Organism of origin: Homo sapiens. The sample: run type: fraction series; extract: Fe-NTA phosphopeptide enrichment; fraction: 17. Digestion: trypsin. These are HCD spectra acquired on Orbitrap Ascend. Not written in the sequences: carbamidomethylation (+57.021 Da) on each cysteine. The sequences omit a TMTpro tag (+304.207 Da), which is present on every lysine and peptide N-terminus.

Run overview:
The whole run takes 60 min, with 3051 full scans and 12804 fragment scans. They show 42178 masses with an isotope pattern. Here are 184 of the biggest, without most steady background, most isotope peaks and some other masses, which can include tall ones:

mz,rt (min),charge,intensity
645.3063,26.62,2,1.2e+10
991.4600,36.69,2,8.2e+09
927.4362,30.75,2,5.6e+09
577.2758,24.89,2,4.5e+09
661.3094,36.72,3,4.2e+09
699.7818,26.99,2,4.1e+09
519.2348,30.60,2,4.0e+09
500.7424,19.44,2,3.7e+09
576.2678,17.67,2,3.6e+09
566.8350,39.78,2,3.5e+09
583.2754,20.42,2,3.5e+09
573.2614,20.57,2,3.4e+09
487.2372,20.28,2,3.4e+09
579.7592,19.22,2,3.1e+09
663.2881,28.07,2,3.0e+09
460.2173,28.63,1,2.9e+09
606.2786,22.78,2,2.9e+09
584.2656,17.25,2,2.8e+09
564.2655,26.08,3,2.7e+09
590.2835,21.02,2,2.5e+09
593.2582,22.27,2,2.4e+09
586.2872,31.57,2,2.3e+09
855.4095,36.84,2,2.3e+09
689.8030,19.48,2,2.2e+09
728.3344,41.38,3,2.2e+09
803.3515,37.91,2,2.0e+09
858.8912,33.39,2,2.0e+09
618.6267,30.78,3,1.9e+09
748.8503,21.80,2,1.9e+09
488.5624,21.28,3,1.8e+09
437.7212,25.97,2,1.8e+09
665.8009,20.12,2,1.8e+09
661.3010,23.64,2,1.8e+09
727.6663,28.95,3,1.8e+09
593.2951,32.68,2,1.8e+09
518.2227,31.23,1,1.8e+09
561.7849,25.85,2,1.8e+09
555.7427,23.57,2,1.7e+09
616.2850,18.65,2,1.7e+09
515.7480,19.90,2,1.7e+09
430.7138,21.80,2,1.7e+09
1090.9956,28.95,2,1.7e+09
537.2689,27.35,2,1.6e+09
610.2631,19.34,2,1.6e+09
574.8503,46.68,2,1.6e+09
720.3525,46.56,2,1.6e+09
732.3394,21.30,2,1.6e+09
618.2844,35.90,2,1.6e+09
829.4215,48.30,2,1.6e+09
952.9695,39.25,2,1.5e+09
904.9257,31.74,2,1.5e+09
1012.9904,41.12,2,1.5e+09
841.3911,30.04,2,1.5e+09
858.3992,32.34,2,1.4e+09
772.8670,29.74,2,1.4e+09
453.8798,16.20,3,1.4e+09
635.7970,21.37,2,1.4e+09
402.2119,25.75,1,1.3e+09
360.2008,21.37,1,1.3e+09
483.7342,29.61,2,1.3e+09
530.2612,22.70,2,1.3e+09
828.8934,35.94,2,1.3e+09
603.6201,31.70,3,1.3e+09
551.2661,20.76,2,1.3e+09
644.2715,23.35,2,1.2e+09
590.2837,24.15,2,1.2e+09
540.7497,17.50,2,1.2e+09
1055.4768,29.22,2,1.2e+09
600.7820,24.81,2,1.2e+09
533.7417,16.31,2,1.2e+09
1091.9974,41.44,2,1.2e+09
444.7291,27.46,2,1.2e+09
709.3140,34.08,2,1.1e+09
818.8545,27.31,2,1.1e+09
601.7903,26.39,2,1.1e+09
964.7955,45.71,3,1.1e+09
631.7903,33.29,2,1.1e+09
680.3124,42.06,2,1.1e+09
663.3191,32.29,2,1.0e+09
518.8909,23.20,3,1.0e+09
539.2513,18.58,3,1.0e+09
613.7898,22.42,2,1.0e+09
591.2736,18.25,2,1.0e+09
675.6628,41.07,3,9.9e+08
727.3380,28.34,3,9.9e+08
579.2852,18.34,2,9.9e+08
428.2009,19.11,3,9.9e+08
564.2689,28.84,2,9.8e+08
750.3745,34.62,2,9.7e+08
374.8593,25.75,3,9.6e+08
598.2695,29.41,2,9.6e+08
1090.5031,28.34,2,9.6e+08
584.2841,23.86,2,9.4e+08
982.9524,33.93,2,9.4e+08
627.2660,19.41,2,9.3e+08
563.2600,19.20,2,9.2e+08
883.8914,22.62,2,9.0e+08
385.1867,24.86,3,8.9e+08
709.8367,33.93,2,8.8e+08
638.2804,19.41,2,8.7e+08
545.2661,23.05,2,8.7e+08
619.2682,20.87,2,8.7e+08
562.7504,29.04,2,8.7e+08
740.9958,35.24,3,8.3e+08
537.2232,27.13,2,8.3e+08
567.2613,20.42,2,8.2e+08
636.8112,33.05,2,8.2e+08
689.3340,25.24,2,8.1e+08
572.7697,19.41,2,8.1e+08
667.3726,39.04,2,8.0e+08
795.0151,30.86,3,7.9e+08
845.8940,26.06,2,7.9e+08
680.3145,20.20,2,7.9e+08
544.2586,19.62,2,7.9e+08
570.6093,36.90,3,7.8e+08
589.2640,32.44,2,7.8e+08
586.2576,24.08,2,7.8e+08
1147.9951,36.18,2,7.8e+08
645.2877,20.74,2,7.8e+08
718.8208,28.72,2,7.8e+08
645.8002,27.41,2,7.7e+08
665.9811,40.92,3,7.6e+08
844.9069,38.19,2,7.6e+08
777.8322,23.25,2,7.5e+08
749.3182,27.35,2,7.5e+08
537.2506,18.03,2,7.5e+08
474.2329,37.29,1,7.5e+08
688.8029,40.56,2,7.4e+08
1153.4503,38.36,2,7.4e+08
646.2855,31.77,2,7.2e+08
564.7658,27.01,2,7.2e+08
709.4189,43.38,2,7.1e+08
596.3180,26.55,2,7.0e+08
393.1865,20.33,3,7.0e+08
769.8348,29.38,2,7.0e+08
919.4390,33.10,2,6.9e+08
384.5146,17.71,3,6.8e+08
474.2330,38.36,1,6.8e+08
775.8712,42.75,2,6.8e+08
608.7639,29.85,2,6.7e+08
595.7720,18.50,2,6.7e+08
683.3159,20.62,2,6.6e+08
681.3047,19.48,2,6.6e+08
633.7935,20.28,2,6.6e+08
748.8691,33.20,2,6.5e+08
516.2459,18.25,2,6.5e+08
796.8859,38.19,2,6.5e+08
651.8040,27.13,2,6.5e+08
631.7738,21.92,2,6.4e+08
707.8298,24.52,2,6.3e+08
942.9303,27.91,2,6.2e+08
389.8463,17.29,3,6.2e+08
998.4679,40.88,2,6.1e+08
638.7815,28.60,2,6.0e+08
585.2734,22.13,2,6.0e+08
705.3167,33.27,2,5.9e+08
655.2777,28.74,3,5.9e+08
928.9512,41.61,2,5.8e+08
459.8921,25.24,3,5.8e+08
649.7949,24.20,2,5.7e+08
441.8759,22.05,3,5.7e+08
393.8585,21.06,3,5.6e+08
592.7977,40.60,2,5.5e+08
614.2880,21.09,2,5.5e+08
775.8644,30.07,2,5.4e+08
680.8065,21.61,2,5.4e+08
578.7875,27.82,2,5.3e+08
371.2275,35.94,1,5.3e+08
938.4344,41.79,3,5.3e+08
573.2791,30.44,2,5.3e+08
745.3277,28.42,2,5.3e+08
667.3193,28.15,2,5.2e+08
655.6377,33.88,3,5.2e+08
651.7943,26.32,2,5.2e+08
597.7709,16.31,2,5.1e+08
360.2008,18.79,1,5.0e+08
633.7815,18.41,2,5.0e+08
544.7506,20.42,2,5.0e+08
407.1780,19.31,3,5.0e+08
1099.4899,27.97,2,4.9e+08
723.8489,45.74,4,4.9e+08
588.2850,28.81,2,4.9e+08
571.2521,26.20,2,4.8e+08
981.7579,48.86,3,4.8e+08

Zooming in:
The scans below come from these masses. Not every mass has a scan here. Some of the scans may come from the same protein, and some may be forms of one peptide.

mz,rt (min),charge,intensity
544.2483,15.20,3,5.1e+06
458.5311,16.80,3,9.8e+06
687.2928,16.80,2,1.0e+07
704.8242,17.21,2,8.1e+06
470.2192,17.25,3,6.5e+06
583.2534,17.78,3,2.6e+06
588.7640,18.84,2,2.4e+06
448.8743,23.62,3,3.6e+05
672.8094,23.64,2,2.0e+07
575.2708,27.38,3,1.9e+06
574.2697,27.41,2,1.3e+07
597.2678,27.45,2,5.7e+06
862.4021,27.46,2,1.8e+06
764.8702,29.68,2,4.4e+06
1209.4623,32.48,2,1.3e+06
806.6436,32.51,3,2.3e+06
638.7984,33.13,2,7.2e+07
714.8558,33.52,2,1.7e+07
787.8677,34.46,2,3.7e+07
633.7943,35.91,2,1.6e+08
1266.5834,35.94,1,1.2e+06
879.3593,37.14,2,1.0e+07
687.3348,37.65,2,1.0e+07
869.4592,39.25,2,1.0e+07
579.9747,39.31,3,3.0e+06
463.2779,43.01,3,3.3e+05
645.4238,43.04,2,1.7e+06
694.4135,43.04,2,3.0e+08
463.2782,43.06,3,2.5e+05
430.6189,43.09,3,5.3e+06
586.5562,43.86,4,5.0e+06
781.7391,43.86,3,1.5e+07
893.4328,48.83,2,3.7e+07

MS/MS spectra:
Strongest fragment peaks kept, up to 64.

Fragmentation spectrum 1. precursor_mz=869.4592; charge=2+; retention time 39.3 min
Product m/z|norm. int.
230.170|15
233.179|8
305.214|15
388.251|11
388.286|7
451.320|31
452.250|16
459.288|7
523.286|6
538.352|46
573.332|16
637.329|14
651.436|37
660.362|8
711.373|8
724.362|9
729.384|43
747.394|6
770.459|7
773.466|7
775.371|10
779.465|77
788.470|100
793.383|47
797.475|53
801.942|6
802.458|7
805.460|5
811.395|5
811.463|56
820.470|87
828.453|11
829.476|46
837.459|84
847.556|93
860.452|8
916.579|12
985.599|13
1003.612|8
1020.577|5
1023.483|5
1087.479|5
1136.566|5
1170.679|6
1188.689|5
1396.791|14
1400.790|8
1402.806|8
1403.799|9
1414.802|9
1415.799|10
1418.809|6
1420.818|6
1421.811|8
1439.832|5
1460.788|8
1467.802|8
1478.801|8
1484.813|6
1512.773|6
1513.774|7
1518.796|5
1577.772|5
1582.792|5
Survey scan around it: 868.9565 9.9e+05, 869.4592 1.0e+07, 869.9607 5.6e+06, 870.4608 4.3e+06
Call: M(+15.99)ANSS(+79.97)PVLSK
Assignment confidence: 98%
Protein: Pre-mRNA-splicing factor CWC25 homolog (CWC25, Q9NXE8)
Annotation: y5 = 847.556, precursor-H3PO4++ = 820.470, precursor-CH4SO++ = 837.459, b5-H3PO4 = 793.383, y2 = 538.352, y3 = 651.436, y1 = 451.320, b1 = 452.250, b3-CH4SO = 573.332, tag ion = 305.214, b3 = 637.329, y6-H3PO4 = 916.579, b4 = 724.362, precursor-H2O++ = 860.452, y7-H3PO4 = 1003.612, b4-CH4SO = 660.362, b2-CH4SO = 459.288, b2 = 523.286, b7-CH4SO = 1023.483, b7 = 1087.479, y9-H3PO4 = 1188.689, b8-CH4SO = 1136.566

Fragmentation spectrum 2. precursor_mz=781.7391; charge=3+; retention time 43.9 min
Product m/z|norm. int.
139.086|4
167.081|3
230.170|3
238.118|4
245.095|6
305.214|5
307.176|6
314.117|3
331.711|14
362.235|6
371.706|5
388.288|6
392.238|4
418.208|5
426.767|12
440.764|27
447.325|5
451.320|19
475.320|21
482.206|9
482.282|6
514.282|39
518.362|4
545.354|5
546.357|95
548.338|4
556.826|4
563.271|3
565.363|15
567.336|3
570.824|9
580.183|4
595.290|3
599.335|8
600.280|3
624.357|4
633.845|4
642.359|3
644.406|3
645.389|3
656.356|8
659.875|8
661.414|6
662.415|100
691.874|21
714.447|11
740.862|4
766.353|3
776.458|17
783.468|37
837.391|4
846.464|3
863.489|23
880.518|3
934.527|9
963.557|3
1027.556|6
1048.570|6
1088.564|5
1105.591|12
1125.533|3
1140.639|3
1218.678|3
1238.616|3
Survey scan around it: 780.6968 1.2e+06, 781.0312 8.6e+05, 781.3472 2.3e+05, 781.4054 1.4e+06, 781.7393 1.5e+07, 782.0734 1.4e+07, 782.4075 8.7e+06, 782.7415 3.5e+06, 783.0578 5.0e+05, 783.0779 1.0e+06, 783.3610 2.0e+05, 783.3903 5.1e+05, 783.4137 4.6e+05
Call: GIAPAS(+79.97)PM(+15.99)LGNASNPNK
Assignment confidence: 99%
Protein: MAP/microtubule affinity-regulating kinase 3 (MARK3, P27448)
Annotation: y3 = 662.415, b3 = 546.357, b6-H3PO4 = 783.468, y5 = 863.489, b2 = 475.320, y1 = 451.320, y4 = 776.458, y2 = 565.363, y3++ = 331.711, y8 = 1105.591, b5 = 714.447, y6 = 934.527, b1 = 362.235, y7 = 1048.570, b8-H3PO4 = 1027.556, int PM(+15.99) = 245.095, tag ion = 305.214, a2 = 447.325, y8-NH3 = 1088.564, int PAS(+79.97)PM(+15.99) = 580.183, a3 = 518.362, y2-NH3 = 548.338, b9-H3PO4 = 1140.639, y5-NH3 = 846.464, int PM(+15.99)LGNA = 600.280, y3-H2O = 644.406, y3-NH3 = 645.389, b8 = 1125.533, b7-H3PO4 = 880.518, y9 = 1218.678, b9 = 1238.616

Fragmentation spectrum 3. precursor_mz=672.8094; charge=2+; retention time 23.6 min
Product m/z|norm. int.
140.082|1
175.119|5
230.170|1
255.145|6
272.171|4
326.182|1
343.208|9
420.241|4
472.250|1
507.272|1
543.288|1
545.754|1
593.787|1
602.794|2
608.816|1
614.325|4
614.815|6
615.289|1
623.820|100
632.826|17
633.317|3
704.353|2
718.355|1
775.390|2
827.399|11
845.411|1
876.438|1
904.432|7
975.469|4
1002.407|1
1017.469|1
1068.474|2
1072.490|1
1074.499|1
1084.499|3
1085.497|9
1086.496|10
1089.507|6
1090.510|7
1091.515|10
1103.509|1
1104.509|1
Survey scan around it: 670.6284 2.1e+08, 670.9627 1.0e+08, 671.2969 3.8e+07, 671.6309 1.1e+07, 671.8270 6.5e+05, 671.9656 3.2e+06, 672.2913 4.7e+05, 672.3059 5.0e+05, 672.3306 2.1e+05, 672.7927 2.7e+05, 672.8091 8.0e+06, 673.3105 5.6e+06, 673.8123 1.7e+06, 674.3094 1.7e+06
Call: DSGS(+79.97)AAEAPR
Assignment confidence: 95%
Protein: SR-related and CTD-associated factor 4 (SCAF4, O95104)
Annotation: precursor-H3PO4++ = 623.820, y9-H3PO4 = 827.399, y3 = 343.208, b7-H3PO4 = 904.432, y2-NH3 = 255.145, y1 = 175.119, y2 = 272.171, b8-H3PO4 = 975.469, b1 = 420.241, y6 = 614.325, b4-H3PO4 = 633.317, b5-H3PO4 = 704.353, b6-H3PO4 = 775.390, y5 = 543.288, y3-NH3 = 326.182, y4 = 472.250, b2 = 507.272, b7 = 1002.407

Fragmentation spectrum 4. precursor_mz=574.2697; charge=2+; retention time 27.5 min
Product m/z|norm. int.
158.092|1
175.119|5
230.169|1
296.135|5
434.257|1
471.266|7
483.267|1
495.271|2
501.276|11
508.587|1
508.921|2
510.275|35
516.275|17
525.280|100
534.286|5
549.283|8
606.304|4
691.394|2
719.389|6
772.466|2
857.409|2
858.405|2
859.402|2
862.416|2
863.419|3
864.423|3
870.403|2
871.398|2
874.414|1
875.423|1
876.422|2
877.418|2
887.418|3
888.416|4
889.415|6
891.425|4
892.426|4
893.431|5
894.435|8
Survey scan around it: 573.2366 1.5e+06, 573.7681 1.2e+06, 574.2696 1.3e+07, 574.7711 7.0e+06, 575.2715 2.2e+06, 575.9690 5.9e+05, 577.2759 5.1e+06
Call: EDGISS(+79.97)R
Assignment confidence: 65%
Other candidates: EDGIS(+79.97)SR (30%)
Protein: MAP/microtubule affinity-regulating kinase 3 (MARK3, P27448)
Annotation, taking the likeliest candidate: precursor-H3PO4++ = 525.280, y5-H3PO4 = 501.276, b2 = 549.283, b4 = 719.389, y1 = 175.119, b3 = 606.304, a4 = 691.394, b1 = 434.257, y1-NH3 = 158.092

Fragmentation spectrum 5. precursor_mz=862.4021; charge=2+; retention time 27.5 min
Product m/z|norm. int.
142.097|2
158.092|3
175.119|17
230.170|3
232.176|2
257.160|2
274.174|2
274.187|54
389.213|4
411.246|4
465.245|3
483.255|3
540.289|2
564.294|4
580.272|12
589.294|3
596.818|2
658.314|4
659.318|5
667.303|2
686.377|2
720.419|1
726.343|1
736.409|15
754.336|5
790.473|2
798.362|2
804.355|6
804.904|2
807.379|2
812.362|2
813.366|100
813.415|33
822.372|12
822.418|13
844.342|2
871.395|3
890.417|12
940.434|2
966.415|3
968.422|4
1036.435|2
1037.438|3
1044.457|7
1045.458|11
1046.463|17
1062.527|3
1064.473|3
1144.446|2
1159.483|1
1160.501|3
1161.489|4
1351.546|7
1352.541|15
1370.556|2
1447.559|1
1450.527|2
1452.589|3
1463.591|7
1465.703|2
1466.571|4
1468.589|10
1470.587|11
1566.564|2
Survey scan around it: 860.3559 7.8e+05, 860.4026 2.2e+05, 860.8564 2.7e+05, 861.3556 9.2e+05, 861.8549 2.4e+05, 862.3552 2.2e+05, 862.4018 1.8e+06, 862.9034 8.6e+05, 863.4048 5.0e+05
Call: SGDGEGT(+79.97)PVEHVR
Assignment confidence: 99%
Protein: Cytoplasmic FMR1-interacting protein 1 (CYFIP1, Q7L576)
Annotation: y2 = 274.187, precursor-H3PO4++ = 813.415, y1 = 175.119, y6 = 736.409, b7-H3PO4 = 890.417, y3 = 411.246, b3 = 564.294, int VEHV = 465.245, y10-H3PO4 = 1062.527, y1-NH3 = 158.092, y10 = 1160.501, b6 = 807.379, y4 = 540.289, y2-NH3 = 257.160

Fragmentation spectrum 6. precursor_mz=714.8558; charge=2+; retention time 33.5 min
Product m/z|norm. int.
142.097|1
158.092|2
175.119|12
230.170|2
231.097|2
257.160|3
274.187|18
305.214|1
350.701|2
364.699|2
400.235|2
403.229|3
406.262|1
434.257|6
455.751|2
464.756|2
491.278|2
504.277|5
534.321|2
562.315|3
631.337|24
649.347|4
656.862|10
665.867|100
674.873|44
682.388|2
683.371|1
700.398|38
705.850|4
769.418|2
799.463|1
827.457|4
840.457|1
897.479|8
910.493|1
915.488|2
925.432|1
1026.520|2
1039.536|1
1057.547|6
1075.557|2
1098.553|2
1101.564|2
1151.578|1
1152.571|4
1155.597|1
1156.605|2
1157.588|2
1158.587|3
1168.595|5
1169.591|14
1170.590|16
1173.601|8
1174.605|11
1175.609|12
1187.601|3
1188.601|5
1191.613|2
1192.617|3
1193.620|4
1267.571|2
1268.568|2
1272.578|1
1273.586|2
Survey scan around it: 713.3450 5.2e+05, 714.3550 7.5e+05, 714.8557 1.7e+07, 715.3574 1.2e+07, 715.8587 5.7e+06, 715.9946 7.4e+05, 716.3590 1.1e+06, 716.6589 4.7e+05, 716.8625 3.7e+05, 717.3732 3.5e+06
Call: EGAS(+79.97)PVTEVR
Assignment confidence: 99%
Protein: Zinc finger and BTB domain-containing protein 21 (ZBTB21, Q9ULJ3)
Annotation: precursor-H3PO4++ = 665.867, y6 = 700.398, b4-H3PO4 = 631.337, y2 = 274.187, y1 = 175.119, y9-H3PO4 = 897.479, b1 = 434.257, b8-H3PO4 = 1057.547, y4 = 504.277, precursor-H2O++ = 705.850, b6-H3PO4 = 827.457, b3 = 562.315, y2-NH3 = 257.160, y3 = 403.229, y6-H2O = 682.388, b2 = 491.278, b9-H3PO4 = 1156.605, y6++ = 350.701, y1-NH3 = 158.092, y7-H3PO4 = 769.418, int TE = 231.097, a3 = 534.321, y6-NH3 = 683.371, a1 = 406.262, tag ion = 305.214, y8-H3PO4 = 840.457, b6 = 925.432

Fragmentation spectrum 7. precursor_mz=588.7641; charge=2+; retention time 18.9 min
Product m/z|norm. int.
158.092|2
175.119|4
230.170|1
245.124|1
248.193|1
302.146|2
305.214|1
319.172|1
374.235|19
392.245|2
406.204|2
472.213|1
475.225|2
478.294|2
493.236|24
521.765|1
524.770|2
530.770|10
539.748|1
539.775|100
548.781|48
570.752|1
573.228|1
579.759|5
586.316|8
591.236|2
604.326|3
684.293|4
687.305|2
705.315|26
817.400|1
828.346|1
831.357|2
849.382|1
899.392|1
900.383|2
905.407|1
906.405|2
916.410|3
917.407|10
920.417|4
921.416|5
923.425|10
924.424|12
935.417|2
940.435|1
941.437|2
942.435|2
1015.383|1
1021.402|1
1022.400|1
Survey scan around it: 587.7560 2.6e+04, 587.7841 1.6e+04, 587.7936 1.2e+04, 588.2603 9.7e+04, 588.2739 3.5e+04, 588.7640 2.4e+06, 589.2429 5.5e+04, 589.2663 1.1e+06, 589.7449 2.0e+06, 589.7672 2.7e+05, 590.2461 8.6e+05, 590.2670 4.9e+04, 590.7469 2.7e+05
Call: S(+79.97)PDSSGSR
Assignment confidence: 99%
Protein: Apoptotic chromatin condensation inducer in the nucleus (ACIN1, Q9UKV3)
Annotation: precursor-H3PO4++ = 539.775, y7 = 705.315, y5 = 493.236, b3-H3PO4 = 586.316, precursor-H2O++ = 579.759, y1 = 175.119, b3 = 684.293, y1-NH3 = 158.092, y4 = 406.204, y7-H2O = 687.305, y5-H2O = 475.225, y3-NH3 = 302.146, y6-NH3 = 591.236, tag ion = 305.214, b6-H3PO4 = 817.400, b1 = 472.213, y2-NH3 = 245.124, y3 = 319.172

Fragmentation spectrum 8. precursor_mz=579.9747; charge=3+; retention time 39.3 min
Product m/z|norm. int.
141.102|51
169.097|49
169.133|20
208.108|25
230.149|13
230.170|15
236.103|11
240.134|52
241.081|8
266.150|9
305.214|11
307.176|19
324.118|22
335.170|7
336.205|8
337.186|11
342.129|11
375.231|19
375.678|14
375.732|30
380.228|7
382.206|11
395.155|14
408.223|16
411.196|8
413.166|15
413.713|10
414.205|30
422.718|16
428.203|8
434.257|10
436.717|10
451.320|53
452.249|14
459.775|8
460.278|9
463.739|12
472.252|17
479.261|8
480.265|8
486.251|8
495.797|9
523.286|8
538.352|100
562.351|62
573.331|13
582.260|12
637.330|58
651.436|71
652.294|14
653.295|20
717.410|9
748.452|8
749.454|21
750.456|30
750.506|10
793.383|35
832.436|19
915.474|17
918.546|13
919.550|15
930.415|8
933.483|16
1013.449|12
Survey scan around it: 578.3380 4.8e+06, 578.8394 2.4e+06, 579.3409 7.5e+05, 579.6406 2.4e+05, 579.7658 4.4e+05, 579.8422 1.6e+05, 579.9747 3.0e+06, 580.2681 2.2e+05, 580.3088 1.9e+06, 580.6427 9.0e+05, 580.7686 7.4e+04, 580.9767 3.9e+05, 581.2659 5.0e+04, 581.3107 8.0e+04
The same neutral mass as scan 1, in a different charge state and at about the same time. Shared peaks include scan 1's b1, b2, b3, y1, y2 and y3.
Call: M(+15.99)ANSS(+79.97)PVLSK
Assignment confidence: 75%
Other candidates: M(+15.99)ANS(+79.97)SPVLSK (25%)
Protein: Pre-mRNA-splicing factor CWC25 homolog (CWC25, Q9NXE8)
Annotation, taking the likeliest candidate: y2 = 538.352, y3 = 651.436, b3 = 637.330, y1 = 451.320, b5-H3PO4 = 793.383, b1 = 452.249, b3-CH4SO = 573.331, tag ion = 305.214, y4 = 750.506, b2 = 523.286

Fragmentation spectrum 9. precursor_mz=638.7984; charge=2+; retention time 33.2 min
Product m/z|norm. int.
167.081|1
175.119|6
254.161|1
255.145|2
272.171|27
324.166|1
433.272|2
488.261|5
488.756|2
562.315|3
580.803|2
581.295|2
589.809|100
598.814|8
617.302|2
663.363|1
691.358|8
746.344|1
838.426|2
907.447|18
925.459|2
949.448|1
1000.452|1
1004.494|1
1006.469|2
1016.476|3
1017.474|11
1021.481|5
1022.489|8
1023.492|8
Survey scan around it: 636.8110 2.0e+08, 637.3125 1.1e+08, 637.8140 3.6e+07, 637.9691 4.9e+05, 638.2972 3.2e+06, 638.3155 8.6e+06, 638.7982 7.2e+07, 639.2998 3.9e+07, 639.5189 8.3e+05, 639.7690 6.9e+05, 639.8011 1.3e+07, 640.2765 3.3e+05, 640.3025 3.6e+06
Call: QEEFS(+79.97)PR
Assignment confidence: 99%
Protein: Nuclear receptor corepressor 1 (NCOR1, O75376)
Annotation: precursor-H3PO4++ = 589.809, y2 = 272.171, b5-H3PO4 = 907.447, b3 = 691.358, y1 = 175.119, y4-H3PO4 = 488.261, b2 = 562.315, y5-H3PO4 = 617.302, b1 = 433.272, y2-NH3 = 255.145, b4 = 838.426, y2-H2O = 254.161, b6-H3PO4 = 1004.494, a3 = 663.363, y6-H3PO4 = 746.344

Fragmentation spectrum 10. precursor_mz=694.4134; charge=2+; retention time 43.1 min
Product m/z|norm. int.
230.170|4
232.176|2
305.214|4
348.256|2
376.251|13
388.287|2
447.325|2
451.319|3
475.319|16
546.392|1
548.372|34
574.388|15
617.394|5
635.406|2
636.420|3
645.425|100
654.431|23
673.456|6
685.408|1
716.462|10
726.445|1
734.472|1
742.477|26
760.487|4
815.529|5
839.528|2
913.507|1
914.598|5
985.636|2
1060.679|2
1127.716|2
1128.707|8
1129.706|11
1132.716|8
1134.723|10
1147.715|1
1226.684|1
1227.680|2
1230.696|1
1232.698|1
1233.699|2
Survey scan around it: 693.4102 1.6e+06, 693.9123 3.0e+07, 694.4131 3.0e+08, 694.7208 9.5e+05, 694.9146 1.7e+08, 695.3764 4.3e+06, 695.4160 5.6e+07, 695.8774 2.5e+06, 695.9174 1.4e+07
Call: AVVVS(+79.97)PK
Assignment confidence: 99%
Protein: Cyclin-K (CCNK, O75909) (or a close relative)
Annotation: precursor-H3PO4++ = 645.425, y2 = 548.372, b5-H3PO4 = 742.477, b2 = 475.319, b3 = 574.388, b1 = 376.251, y4-H3PO4 = 716.462, b4 = 673.456, y5-H3PO4 = 815.529, y3-H3PO4 = 617.394, y6-H3PO4 = 914.598, tag ion = 305.214, y1 = 451.319, a1 = 348.256, b6-H3PO4 = 839.528, a2 = 447.325, a3 = 546.392, precursor-H2O++ = 685.408, y5 = 913.507

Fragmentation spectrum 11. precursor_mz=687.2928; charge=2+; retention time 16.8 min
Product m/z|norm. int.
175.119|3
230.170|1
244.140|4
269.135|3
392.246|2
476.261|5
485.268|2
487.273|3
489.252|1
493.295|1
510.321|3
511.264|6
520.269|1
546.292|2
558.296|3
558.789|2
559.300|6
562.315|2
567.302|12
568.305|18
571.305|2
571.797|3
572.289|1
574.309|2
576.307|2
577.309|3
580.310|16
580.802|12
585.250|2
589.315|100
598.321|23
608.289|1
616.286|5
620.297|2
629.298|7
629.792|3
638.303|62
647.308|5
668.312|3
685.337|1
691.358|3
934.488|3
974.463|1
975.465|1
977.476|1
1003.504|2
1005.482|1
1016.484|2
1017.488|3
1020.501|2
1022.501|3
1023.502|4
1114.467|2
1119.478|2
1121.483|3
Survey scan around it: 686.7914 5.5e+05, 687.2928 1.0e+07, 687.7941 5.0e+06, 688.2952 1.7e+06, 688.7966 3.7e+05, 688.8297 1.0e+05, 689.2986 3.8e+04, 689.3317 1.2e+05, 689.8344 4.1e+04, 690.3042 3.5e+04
Call: STS(+79.97)ESRS(+79.97)R
Assignment confidence: 95%
Protein: Apoptotic chromatin condensation inducer in the nucleus (ACIN1, Q9UKV3)
Annotation: precursor-H3PO4++ = 638.303, y2-H3PO4 = 244.140, b4-H3PO4 = 691.358, y4-H3PO4 = 487.273, y1 = 175.119, b6-H3PO4 = 934.488, b3-H3PO4 = 562.315, b1 = 392.246, y4 = 585.250, b2 = 493.295

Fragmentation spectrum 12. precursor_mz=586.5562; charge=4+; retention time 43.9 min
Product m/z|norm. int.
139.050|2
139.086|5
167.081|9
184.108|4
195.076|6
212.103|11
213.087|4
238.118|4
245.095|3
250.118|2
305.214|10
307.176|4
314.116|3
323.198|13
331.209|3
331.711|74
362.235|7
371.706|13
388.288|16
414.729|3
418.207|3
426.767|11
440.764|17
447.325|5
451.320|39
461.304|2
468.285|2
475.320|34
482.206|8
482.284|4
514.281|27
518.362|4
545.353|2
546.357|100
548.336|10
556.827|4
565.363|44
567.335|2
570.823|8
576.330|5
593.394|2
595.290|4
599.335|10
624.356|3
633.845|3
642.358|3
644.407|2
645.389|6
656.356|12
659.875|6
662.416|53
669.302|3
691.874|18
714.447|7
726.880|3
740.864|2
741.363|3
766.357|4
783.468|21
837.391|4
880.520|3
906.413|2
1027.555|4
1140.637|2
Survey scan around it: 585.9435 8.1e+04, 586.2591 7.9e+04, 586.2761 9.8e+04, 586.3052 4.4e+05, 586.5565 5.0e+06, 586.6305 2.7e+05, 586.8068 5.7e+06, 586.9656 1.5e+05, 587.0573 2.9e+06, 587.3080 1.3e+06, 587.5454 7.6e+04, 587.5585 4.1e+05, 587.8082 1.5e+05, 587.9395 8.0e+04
The same neutral mass as scan 2, in a different charge state and at about the same time. The peaks in common include scan 2's b1, b2, b3, b5, y1, y2, y3 and y3++.
Call: GIAPAS(+79.97)PM(+15.99)LGNASNPNK
Assignment confidence: 99%
Protein: MAP/microtubule affinity-regulating kinase 3 (MARK3, P27448)
Annotation: b3 = 546.357, y3++ = 331.711, y3 = 662.416, y2 = 565.363, y1 = 451.320, b2 = 475.320, b6-H3PO4 = 783.468, y3-NH3++ = 323.198, int NP = 212.103, y2-NH3 = 548.336, tag ion = 305.214, b5 = 714.447, b1 = 362.235, y3-NH3 = 645.389, a2 = 447.325, b8-H3PO4 = 1027.555, a3 = 518.362, int NP-CO = 184.108, int PM(+15.99) = 245.095, b7-H3PO4 = 880.520, b9-H3PO4 = 1140.637, y3-H2O = 644.407

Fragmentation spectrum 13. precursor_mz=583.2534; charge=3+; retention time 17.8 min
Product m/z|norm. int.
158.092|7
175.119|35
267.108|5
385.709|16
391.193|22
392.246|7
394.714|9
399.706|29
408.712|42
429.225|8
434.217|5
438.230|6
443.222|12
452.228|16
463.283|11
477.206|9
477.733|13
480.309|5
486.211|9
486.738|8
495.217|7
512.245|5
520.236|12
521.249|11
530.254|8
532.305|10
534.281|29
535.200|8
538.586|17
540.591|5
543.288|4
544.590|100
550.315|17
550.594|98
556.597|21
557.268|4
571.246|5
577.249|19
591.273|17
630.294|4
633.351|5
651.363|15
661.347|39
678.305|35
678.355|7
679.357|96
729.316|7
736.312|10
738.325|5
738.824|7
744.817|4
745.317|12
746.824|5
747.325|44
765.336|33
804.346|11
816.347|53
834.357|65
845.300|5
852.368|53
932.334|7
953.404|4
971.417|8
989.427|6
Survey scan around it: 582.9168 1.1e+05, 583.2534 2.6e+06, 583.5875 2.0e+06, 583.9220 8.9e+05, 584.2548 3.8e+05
Call: SASEHSS(+79.97)SAESER
Assignment confidence: 80%
Other candidates: SASEHS(+79.97)SSAESER (20%)
Protein: Pre-mRNA-processing factor 40 homolog A (PRPF40A, O75400)
Annotation, taking the likeliest candidate: precursor-H3PO4+++ = 550.594, b4 = 679.357, y8-H3PO4 = 834.357, y7-H3PO4 = 747.325, b5++ = 408.712, b4-H2O = 661.347, y6 = 678.305, y1 = 175.119, b5-H2O++ = 399.706, y3 = 391.193, precursor-H2O+++ = 577.249, y5 = 591.273, b3 = 550.315, b6++ = 452.228, a4 = 651.363, b6-H2O++ = 443.222, y4 = 520.236, b2 = 463.283, b3-H2O = 532.305, y9-H3PO4++ = 486.211, y9++ = 535.200, y9-H3PO4 = 971.417, b7-H3PO4++ = 486.738, b8-H3PO4++ = 530.254, b1 = 392.246, b12-H3PO4++ isotope = 738.824, y1-NH3 = 158.092, y8 = 932.334, y7 = 845.300, b12-H3PO4++ = 738.325, int EH = 267.108, b10-H3PO4++ = 630.294

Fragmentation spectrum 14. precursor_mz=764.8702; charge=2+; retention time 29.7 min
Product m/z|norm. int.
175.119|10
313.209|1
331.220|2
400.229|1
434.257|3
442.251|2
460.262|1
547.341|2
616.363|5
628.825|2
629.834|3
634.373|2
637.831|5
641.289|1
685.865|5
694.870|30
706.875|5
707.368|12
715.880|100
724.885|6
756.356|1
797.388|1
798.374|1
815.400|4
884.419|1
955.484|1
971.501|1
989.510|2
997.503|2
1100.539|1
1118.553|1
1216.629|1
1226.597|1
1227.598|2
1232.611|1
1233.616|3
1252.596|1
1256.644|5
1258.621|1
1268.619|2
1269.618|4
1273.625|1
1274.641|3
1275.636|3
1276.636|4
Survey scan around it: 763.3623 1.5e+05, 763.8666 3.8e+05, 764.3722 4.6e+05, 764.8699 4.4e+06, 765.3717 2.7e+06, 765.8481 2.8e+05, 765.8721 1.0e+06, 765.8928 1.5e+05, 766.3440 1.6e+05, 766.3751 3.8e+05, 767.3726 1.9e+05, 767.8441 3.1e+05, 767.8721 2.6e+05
Call: ELS(+79.97)PEEERR
Assignment confidence: 99%
Protein: Glycogenin-2 (GYG2, O15488)
Annotation: precursor-H3PO4++ = 715.880, y1 = 175.119, b3-H3PO4 = 616.363, b8-H3PO4 = 1256.644, y6 = 815.400, b1 = 434.257, b2 = 547.341, y8-H3PO4 = 997.503, y2 = 331.220, y3-H2O = 442.251, b8-H3PO4++ = 628.825, y7-H3PO4 = 884.419, b7-H3PO4 = 1100.539, y3 = 460.262, precursor-NH3++ = 756.356, y6-NH3 = 798.374, b6-H3PO4 = 971.501, y6-H2O = 797.388, y2-H2O = 313.209, int PEEER = 641.289

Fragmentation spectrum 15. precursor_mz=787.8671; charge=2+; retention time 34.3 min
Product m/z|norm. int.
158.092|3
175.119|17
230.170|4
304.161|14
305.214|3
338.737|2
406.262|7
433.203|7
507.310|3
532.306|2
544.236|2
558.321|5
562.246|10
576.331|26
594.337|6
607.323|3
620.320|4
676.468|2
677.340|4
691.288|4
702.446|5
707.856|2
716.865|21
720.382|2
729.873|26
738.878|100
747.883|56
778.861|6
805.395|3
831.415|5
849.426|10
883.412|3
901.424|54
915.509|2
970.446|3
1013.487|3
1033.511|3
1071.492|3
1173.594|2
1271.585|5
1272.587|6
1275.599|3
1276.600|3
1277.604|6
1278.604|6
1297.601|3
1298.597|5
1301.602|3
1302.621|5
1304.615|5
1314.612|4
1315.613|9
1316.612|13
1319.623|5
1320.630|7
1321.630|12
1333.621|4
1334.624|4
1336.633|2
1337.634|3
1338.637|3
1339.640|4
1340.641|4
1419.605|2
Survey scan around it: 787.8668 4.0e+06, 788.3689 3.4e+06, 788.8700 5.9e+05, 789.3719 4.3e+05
Call: TTS(+79.97)PLEEEER
Assignment confidence: 99%
Protein: Apoptotic chromatin condensation inducer in the nucleus (ACIN1, Q9UKV3)
Annotation: precursor-H3PO4++ = 738.878, y7 = 901.424, b3-H3PO4 = 576.331, y1 = 175.119, y2 = 304.161, y4 = 562.246, y3 = 433.203, b1 = 406.262, precursor-H2O++ = 778.861, y5 = 691.288, y7-H2O = 883.412, tag ion = 305.214, y9-H3PO4 = 1071.492, y1-NH3 = 158.092, b6 = 1013.487, y8-H3PO4 = 970.446, b2 = 507.310, y4-H2O = 544.236, b6-H3PO4 = 915.509, b8-H3PO4 = 1173.594

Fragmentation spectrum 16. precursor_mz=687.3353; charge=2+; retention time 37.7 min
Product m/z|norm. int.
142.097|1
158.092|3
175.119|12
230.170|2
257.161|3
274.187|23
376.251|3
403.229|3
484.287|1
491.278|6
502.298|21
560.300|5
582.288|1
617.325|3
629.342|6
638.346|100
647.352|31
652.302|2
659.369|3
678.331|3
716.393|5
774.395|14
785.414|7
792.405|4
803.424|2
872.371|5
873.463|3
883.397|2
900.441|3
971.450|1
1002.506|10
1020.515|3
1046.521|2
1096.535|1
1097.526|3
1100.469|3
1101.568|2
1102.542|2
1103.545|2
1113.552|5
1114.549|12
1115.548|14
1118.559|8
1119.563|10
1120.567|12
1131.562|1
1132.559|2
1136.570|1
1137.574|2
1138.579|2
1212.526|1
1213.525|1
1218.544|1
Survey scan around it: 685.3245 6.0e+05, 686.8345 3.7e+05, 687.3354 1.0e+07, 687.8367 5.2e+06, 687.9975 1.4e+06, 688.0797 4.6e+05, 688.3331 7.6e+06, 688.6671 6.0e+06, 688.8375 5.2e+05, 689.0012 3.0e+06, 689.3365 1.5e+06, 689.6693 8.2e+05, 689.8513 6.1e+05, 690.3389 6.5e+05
Call: ADS(+79.97)VDVEVR
Assignment confidence: 99%
Protein: Nuclear receptor corepressor 1 (NCOR1, O75376)
Annotation: precursor-H3PO4++ = 638.346, y2 = 274.187, y4 = 502.298, b5-H3PO4 = 774.395, y1 = 175.119, b7-H3PO4 = 1002.506, y7-H3PO4 = 785.414, b2 = 491.278, y6 = 716.393, b5 = 872.371, b3-H3PO4 = 560.300, y3 = 403.229, y1-NH3 = 158.092, b6-H3PO4 = 873.463, b1 = 376.251, y8-H3PO4 = 900.441, y5 = 617.325, y2-NH3 = 257.161, precursor-H2O++ = 678.331, b4-H3PO4 = 659.369, b8-H3PO4 = 1101.568, y7 = 883.397, y4-H2O = 484.287

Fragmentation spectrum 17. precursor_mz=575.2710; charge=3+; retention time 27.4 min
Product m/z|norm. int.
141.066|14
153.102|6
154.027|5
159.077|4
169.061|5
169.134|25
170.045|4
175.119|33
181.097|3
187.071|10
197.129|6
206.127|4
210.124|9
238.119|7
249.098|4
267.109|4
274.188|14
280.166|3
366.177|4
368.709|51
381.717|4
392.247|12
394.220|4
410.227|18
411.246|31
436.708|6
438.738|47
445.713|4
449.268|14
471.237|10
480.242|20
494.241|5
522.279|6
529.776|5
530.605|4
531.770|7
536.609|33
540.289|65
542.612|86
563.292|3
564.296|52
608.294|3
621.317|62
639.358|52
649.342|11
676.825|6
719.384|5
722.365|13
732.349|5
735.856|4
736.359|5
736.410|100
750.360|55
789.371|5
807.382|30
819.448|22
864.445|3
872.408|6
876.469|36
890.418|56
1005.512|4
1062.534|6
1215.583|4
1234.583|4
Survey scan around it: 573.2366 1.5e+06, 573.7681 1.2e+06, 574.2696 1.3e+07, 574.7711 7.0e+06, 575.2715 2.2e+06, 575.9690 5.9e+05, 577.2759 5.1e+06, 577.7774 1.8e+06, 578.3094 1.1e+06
Same neutral mass as scan 5, in a different charge state and at about the same time. Recurring here: that scan's b3, b6, y1, y2, y3, y4 and y6.
Call: SGDGEGT(+79.97)PVEHVR
Assignment confidence: 99%
Protein: Cytoplasmic FMR1-interacting protein 1 (CYFIP1, Q7L576)
Annotation: y6 = 736.410, precursor-H3PO4+++ = 542.612, y4 = 540.289, b4 = 621.317, b7-H3PO4 = 890.418, b5 = 750.360, b3 = 564.296, y5 = 639.358, y6++ = 368.709, y8-H3PO4++ = 438.738, y8-H3PO4 = 876.469, y1 = 175.119, y3 = 411.246, b6 = 807.382, int PV-CO = 169.134, y7-H3PO4 = 819.448, y7-H3PO4++ = 410.227, b2 = 449.268, y2 = 274.188, a5 = 722.365, b1 = 392.247, int GE = 187.071, y10-H3PO4++ = 531.770, y4-H2O = 522.279, int PV = 197.129, y10-H3PO4 = 1062.534, b11-H3PO4++ = 676.825, int GE-H2O = 169.061, b5-H2O = 732.349, y6-NH3 = 719.384, b6-H2O = 789.371, y3++ = 206.127, int EH = 267.109, int VEH = 366.177, int EH-H2O = 249.098, y3-NH3 = 394.220, int GE-CO = 159.077, y12-H3PO4 = 1234.583, b10-H3PO4 = 1215.583, y9-H3PO4 = 1005.512

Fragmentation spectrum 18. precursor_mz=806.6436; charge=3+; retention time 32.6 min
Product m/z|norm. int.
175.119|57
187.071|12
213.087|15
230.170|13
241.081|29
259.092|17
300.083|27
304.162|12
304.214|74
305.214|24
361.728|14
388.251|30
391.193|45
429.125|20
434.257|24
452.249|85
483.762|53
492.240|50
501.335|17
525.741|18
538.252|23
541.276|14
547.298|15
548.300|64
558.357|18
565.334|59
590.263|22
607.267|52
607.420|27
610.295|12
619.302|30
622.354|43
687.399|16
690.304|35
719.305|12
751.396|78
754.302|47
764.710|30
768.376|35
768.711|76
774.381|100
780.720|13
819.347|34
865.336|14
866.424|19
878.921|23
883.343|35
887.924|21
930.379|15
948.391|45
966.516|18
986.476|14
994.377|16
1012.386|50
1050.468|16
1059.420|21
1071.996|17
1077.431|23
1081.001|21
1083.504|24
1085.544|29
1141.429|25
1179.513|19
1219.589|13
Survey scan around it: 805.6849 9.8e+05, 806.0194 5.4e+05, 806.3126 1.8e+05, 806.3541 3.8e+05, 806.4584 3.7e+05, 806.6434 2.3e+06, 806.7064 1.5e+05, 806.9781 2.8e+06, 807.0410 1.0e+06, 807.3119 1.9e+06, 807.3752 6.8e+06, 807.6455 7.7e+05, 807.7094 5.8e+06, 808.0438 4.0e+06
Call: M(+15.99)LGEDS(+79.97)DEEEEM(+15.99)DTSER
Assignment confidence: 99%
Protein: Kanadaptin (SLC4A1AP, Q9BWU0)
Annotation: b1 = 452.249, b4 = 751.396, b2 = 565.334, y1 = 175.119, y5 = 607.267, y8 = 1012.386, y4 = 492.240, y6 = 754.302, y3 = 391.193, y8-CH4SO = 948.391, b3 = 622.354, y7 = 883.343, y6-CH4SO = 690.304, y7-CH4SO = 819.347, y9 = 1141.429, tag ion = 305.214, y9-CH4SO = 1077.431, b5 = 866.424, b8-H3PO4 = 1179.513, b3-CH4SO = 558.357, b2-CH4SO = 501.335, b4-CH4SO = 687.399, y8-H2O = 994.377, b7-H3PO4 = 1050.468, y7-H2O = 865.336, y2 = 304.162

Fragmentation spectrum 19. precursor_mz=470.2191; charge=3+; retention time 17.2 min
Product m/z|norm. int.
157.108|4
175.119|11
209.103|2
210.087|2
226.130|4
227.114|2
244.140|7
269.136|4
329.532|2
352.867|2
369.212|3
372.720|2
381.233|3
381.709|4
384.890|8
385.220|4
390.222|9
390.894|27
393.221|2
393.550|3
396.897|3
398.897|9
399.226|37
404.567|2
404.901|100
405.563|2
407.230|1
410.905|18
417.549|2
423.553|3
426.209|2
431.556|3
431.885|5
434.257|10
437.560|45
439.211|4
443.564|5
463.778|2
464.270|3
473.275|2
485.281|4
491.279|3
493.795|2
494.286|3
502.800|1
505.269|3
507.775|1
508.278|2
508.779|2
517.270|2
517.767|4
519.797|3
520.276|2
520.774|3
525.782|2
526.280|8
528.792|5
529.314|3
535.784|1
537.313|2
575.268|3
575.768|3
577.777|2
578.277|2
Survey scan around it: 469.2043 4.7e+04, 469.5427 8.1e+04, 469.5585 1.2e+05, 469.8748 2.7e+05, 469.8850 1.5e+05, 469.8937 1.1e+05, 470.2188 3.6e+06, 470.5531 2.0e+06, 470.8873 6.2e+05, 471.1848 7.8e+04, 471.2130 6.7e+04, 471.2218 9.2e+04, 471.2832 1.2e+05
Call: EGPRS(+79.97)RS(+79.97)R
Assignment confidence: 90%
Protein: Apoptotic chromatin condensation inducer in the nucleus (ACIN1, Q9UKV3)
Annotation: precursor-H3PO4+++ = 437.560, y1 = 175.119, b1 = 434.257, y2-H3PO4 = 244.140, b6-H3PO4++ = 485.281, y7-H3PO4++ = 439.211, y1-H2O = 157.108, b2 = 491.279, b4++ = 372.720, b2-H2O = 473.275, b5-H3PO4++ = 407.230

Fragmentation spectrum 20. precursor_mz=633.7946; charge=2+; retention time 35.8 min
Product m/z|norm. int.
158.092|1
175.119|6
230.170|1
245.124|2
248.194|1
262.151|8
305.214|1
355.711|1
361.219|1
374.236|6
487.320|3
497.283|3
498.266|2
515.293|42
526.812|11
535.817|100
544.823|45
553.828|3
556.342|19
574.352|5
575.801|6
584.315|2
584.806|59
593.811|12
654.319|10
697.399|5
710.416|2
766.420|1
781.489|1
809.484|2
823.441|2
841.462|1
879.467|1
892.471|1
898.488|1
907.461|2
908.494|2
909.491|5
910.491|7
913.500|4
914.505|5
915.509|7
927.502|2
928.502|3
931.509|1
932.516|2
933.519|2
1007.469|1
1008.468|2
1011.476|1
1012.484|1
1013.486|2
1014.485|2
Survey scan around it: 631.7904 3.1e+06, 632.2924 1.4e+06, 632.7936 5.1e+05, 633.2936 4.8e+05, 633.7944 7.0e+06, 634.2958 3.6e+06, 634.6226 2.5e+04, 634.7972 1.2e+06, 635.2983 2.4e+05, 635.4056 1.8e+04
Call: S(+79.97)LS(+79.97)PGVSR
Assignment confidence: 99%
Protein: Apoptotic chromatin condensation inducer in the nucleus (ACIN1, Q9UKV3)
Annotation: precursor-H3PO4++ = 584.806, y5 = 515.293, b3-H3PO4 = 654.319, y2 = 262.151, y1 = 175.119, y7-H3PO4 = 697.399, b2-H3PO4 = 487.320, y5-H2O = 497.283, y2-NH3 = 245.124, y6-H3PO4 = 584.315, b6-H3PO4 = 907.461, y5-NH3 = 498.266, tag ion = 305.214, y1-NH3 = 158.092, y3 = 361.219

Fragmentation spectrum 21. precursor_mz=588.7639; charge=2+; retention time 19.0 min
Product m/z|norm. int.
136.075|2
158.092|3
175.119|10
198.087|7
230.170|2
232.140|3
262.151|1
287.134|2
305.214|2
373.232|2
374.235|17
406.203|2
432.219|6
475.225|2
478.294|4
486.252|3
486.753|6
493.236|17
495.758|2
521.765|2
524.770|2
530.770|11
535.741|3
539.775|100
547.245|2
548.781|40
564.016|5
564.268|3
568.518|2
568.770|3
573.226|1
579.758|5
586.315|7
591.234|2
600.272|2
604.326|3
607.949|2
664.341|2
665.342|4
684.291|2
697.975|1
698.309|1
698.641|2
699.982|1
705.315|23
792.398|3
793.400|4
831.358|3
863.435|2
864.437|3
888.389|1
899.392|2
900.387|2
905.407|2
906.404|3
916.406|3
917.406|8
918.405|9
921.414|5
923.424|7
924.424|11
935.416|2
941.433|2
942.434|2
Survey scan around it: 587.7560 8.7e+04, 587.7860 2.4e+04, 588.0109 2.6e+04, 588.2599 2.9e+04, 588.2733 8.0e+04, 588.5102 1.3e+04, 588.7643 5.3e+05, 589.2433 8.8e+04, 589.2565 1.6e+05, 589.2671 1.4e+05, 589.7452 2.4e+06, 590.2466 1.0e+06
The same precursor as scan 7 and at about the same time. Recurring here: that scan's b3, y1, y4, y5 and y7.
Call: S(+79.97)PDSSGSR
Assignment confidence: 99%
Protein: Apoptotic chromatin condensation inducer in the nucleus (ACIN1, Q9UKV3)
Annotation: precursor-H3PO4++ = 539.775, y7 = 705.315, y5 = 493.236, y1 = 175.119, b3-H3PO4 = 586.315, precursor-H2O++ = 579.758, y1-NH3 = 158.092, y5-H2O = 475.225, y4 = 406.203, b3 = 684.291, y6-NH3 = 591.234, tag ion = 305.214, y2 = 262.151

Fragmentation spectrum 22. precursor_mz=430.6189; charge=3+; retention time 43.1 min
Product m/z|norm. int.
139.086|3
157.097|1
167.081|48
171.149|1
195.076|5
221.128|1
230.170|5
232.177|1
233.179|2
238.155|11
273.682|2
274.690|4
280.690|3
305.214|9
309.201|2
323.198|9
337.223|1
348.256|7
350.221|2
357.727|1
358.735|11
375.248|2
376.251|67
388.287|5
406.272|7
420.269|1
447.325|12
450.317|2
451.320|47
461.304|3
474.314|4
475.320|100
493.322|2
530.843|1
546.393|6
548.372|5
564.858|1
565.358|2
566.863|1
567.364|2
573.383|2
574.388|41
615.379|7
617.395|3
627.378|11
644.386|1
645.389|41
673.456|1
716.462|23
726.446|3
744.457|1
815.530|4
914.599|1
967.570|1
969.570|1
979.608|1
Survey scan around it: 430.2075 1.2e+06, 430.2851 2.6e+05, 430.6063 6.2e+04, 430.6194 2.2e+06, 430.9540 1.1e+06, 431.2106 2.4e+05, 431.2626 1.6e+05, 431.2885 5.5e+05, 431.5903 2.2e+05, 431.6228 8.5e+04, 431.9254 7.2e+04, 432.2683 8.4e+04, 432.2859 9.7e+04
Against scan 10, the neutral mass is about 97.98 Da lighter. The peaks in common include scan 10's b1, b2, b3, b4, y1 and y2. Moved by the same mass: that scan's y5 to 815.530.
Call: AVVVS(-18.01)PK
Assignment confidence: 90%
Protein: Cyclin-K (CCNK, O75909) (or a close relative)
Annotation: b2 = 475.320, b1 = 376.251, int S(-18.01)P = 167.081, y1 = 451.320, b3 = 574.388, y4 = 716.462, a2 = 447.325, y4++ = 358.735, tag ion = 305.214, a1 = 348.256, a3 = 546.393, y2 = 548.372, y5 = 815.530, y2++ = 274.690, y3 = 617.395, int S(-18.01)P-CO = 139.086, y3++ = 309.201, y4-NH3++ = 350.221, b4 = 673.456, y6 = 914.599

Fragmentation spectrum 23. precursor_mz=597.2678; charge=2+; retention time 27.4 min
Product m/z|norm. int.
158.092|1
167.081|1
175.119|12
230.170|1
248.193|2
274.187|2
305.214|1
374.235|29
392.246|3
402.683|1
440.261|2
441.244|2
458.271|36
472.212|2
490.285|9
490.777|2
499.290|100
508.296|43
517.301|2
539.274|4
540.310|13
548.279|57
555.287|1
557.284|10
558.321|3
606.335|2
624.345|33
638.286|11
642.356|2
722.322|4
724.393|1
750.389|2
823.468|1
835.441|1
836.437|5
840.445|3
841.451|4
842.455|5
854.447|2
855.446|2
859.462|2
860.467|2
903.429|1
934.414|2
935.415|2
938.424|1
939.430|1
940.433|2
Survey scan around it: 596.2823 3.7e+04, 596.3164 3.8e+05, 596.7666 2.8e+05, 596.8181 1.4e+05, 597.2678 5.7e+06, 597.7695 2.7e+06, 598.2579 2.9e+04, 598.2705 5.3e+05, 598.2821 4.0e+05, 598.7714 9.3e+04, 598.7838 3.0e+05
Call: S(+79.97)PS(+79.97)PSVR
Assignment confidence: 99%
Protein: Nuclear receptor corepressor 1 (NCOR1, O75376) (or a close relative)
Annotation: precursor-H3PO4++ = 548.279, y4 = 458.271, y6-H3PO4 = 624.345, y1 = 175.119, b3-H3PO4 = 638.286, y6 = 722.322, y4-H2O = 440.261, y2 = 274.187, b1 = 472.212, y4-NH3 = 441.244, y1-NH3 = 158.092, tag ion = 305.214

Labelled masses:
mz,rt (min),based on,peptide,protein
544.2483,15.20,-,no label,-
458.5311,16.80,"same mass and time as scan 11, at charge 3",STS(+79.97)ESRS(+79.97)R,ACIN1
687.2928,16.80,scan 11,STS(+79.97)ESRS(+79.97)R,ACIN1
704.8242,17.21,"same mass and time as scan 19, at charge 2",EGPRS(+79.97)RS(+79.97)R,ACIN1
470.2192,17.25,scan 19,EGPRS(+79.97)RS(+79.97)R,ACIN1
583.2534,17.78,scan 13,SASEHSS(+79.97)SAESER (site uncertain),PRPF40A
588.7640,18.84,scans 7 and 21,S(+79.97)PDSSGSR,ACIN1
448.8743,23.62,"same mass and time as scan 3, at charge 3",DSGS(+79.97)AAEAPR,SCAF4
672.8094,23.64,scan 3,DSGS(+79.97)AAEAPR,SCAF4
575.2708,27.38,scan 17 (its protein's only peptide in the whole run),SGDGEGT(+79.97)PVEHVR,CYFIP1 (rests on one peptide)
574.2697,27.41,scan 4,EDGISS(+79.97)R (site uncertain),MARK3
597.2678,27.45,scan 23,S(+79.97)PS(+79.97)PSVR,NCOR1 (or a close relative)
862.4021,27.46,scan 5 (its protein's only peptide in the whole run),SGDGEGT(+79.97)PVEHVR,CYFIP1 (rests on one peptide)
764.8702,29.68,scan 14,ELS(+79.97)PEEERR,GYG2
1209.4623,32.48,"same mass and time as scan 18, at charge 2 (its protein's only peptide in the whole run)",M(+15.99)LGEDS(+79.97)DEEEEM(+15.99)DTSER,SLC4A1AP (rests on one peptide)
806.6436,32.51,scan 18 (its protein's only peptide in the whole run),M(+15.99)LGEDS(+79.97)DEEEEM(+15.99)DTSER,SLC4A1AP (rests on one peptide)
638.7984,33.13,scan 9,QEEFS(+79.97)PR,NCOR1
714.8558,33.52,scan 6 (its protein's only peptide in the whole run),EGAS(+79.97)PVTEVR,ZBTB21 (rests on one peptide)
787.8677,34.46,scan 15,TTS(+79.97)PLEEEER,ACIN1
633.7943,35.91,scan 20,S(+79.97)LS(+79.97)PGVSR,ACIN1
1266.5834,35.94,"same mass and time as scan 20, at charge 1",S(+79.97)LS(+79.97)PGVSR,ACIN1
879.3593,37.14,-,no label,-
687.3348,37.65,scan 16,ADS(+79.97)VDVEVR,NCOR1
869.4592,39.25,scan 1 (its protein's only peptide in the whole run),M(+15.99)ANSS(+79.97)PVLSK,CWC25 (rests on one peptide)
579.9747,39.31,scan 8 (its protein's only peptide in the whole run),M(+15.99)ANSS(+79.97)PVLSK (site uncertain),CWC25 (rests on one peptide)
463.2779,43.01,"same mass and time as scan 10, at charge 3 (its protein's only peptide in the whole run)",AVVVS(+79.97)PK,CCNK (or a close relative) (rests on one peptide)
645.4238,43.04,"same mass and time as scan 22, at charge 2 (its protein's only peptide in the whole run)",AVVVS(-18.01)PK,CCNK (or a close relative) (rests on one peptide)
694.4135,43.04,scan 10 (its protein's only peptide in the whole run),AVVVS(+79.97)PK,CCNK (or a close relative) (rests on one peptide)
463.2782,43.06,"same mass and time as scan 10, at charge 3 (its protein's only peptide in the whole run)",AVVVS(+79.97)PK,CCNK (or a close relative) (rests on one peptide)
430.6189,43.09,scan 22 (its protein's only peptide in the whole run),AVVVS(-18.01)PK,CCNK (or a close relative) (rests on one peptide)
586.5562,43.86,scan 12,GIAPAS(+79.97)PM(+15.99)LGNASNPNK,MARK3
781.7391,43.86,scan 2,GIAPAS(+79.97)PM(+15.99)LGNASNPNK,MARK3
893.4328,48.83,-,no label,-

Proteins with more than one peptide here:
- Scans 2, 4 and 12: 2 peptides of MAP/microtubule affinity-regulating kinase 3 (MARK3, P27448). These scans cover residues 447-453 and 464-480 of its 753 residues.
- Scans 7, 11, 15, 19, 20 and 21: 5 peptides of Apoptotic chromatin condensation inducer in the nucleus (ACIN1, Q9UKV3). These scans cover residues 363-372, 595-602, 633-640, 655-662 and 1172-1179 of its 1341 residues.
- Scans 9, 16 and 23: 3 peptides of Nuclear receptor corepressor 1 (NCOR1, O75376). These scans cover residues 819-827, 1107-1113 and 1756-1762 of its 2440 residues. 1 of the peptides could also come from a close relative.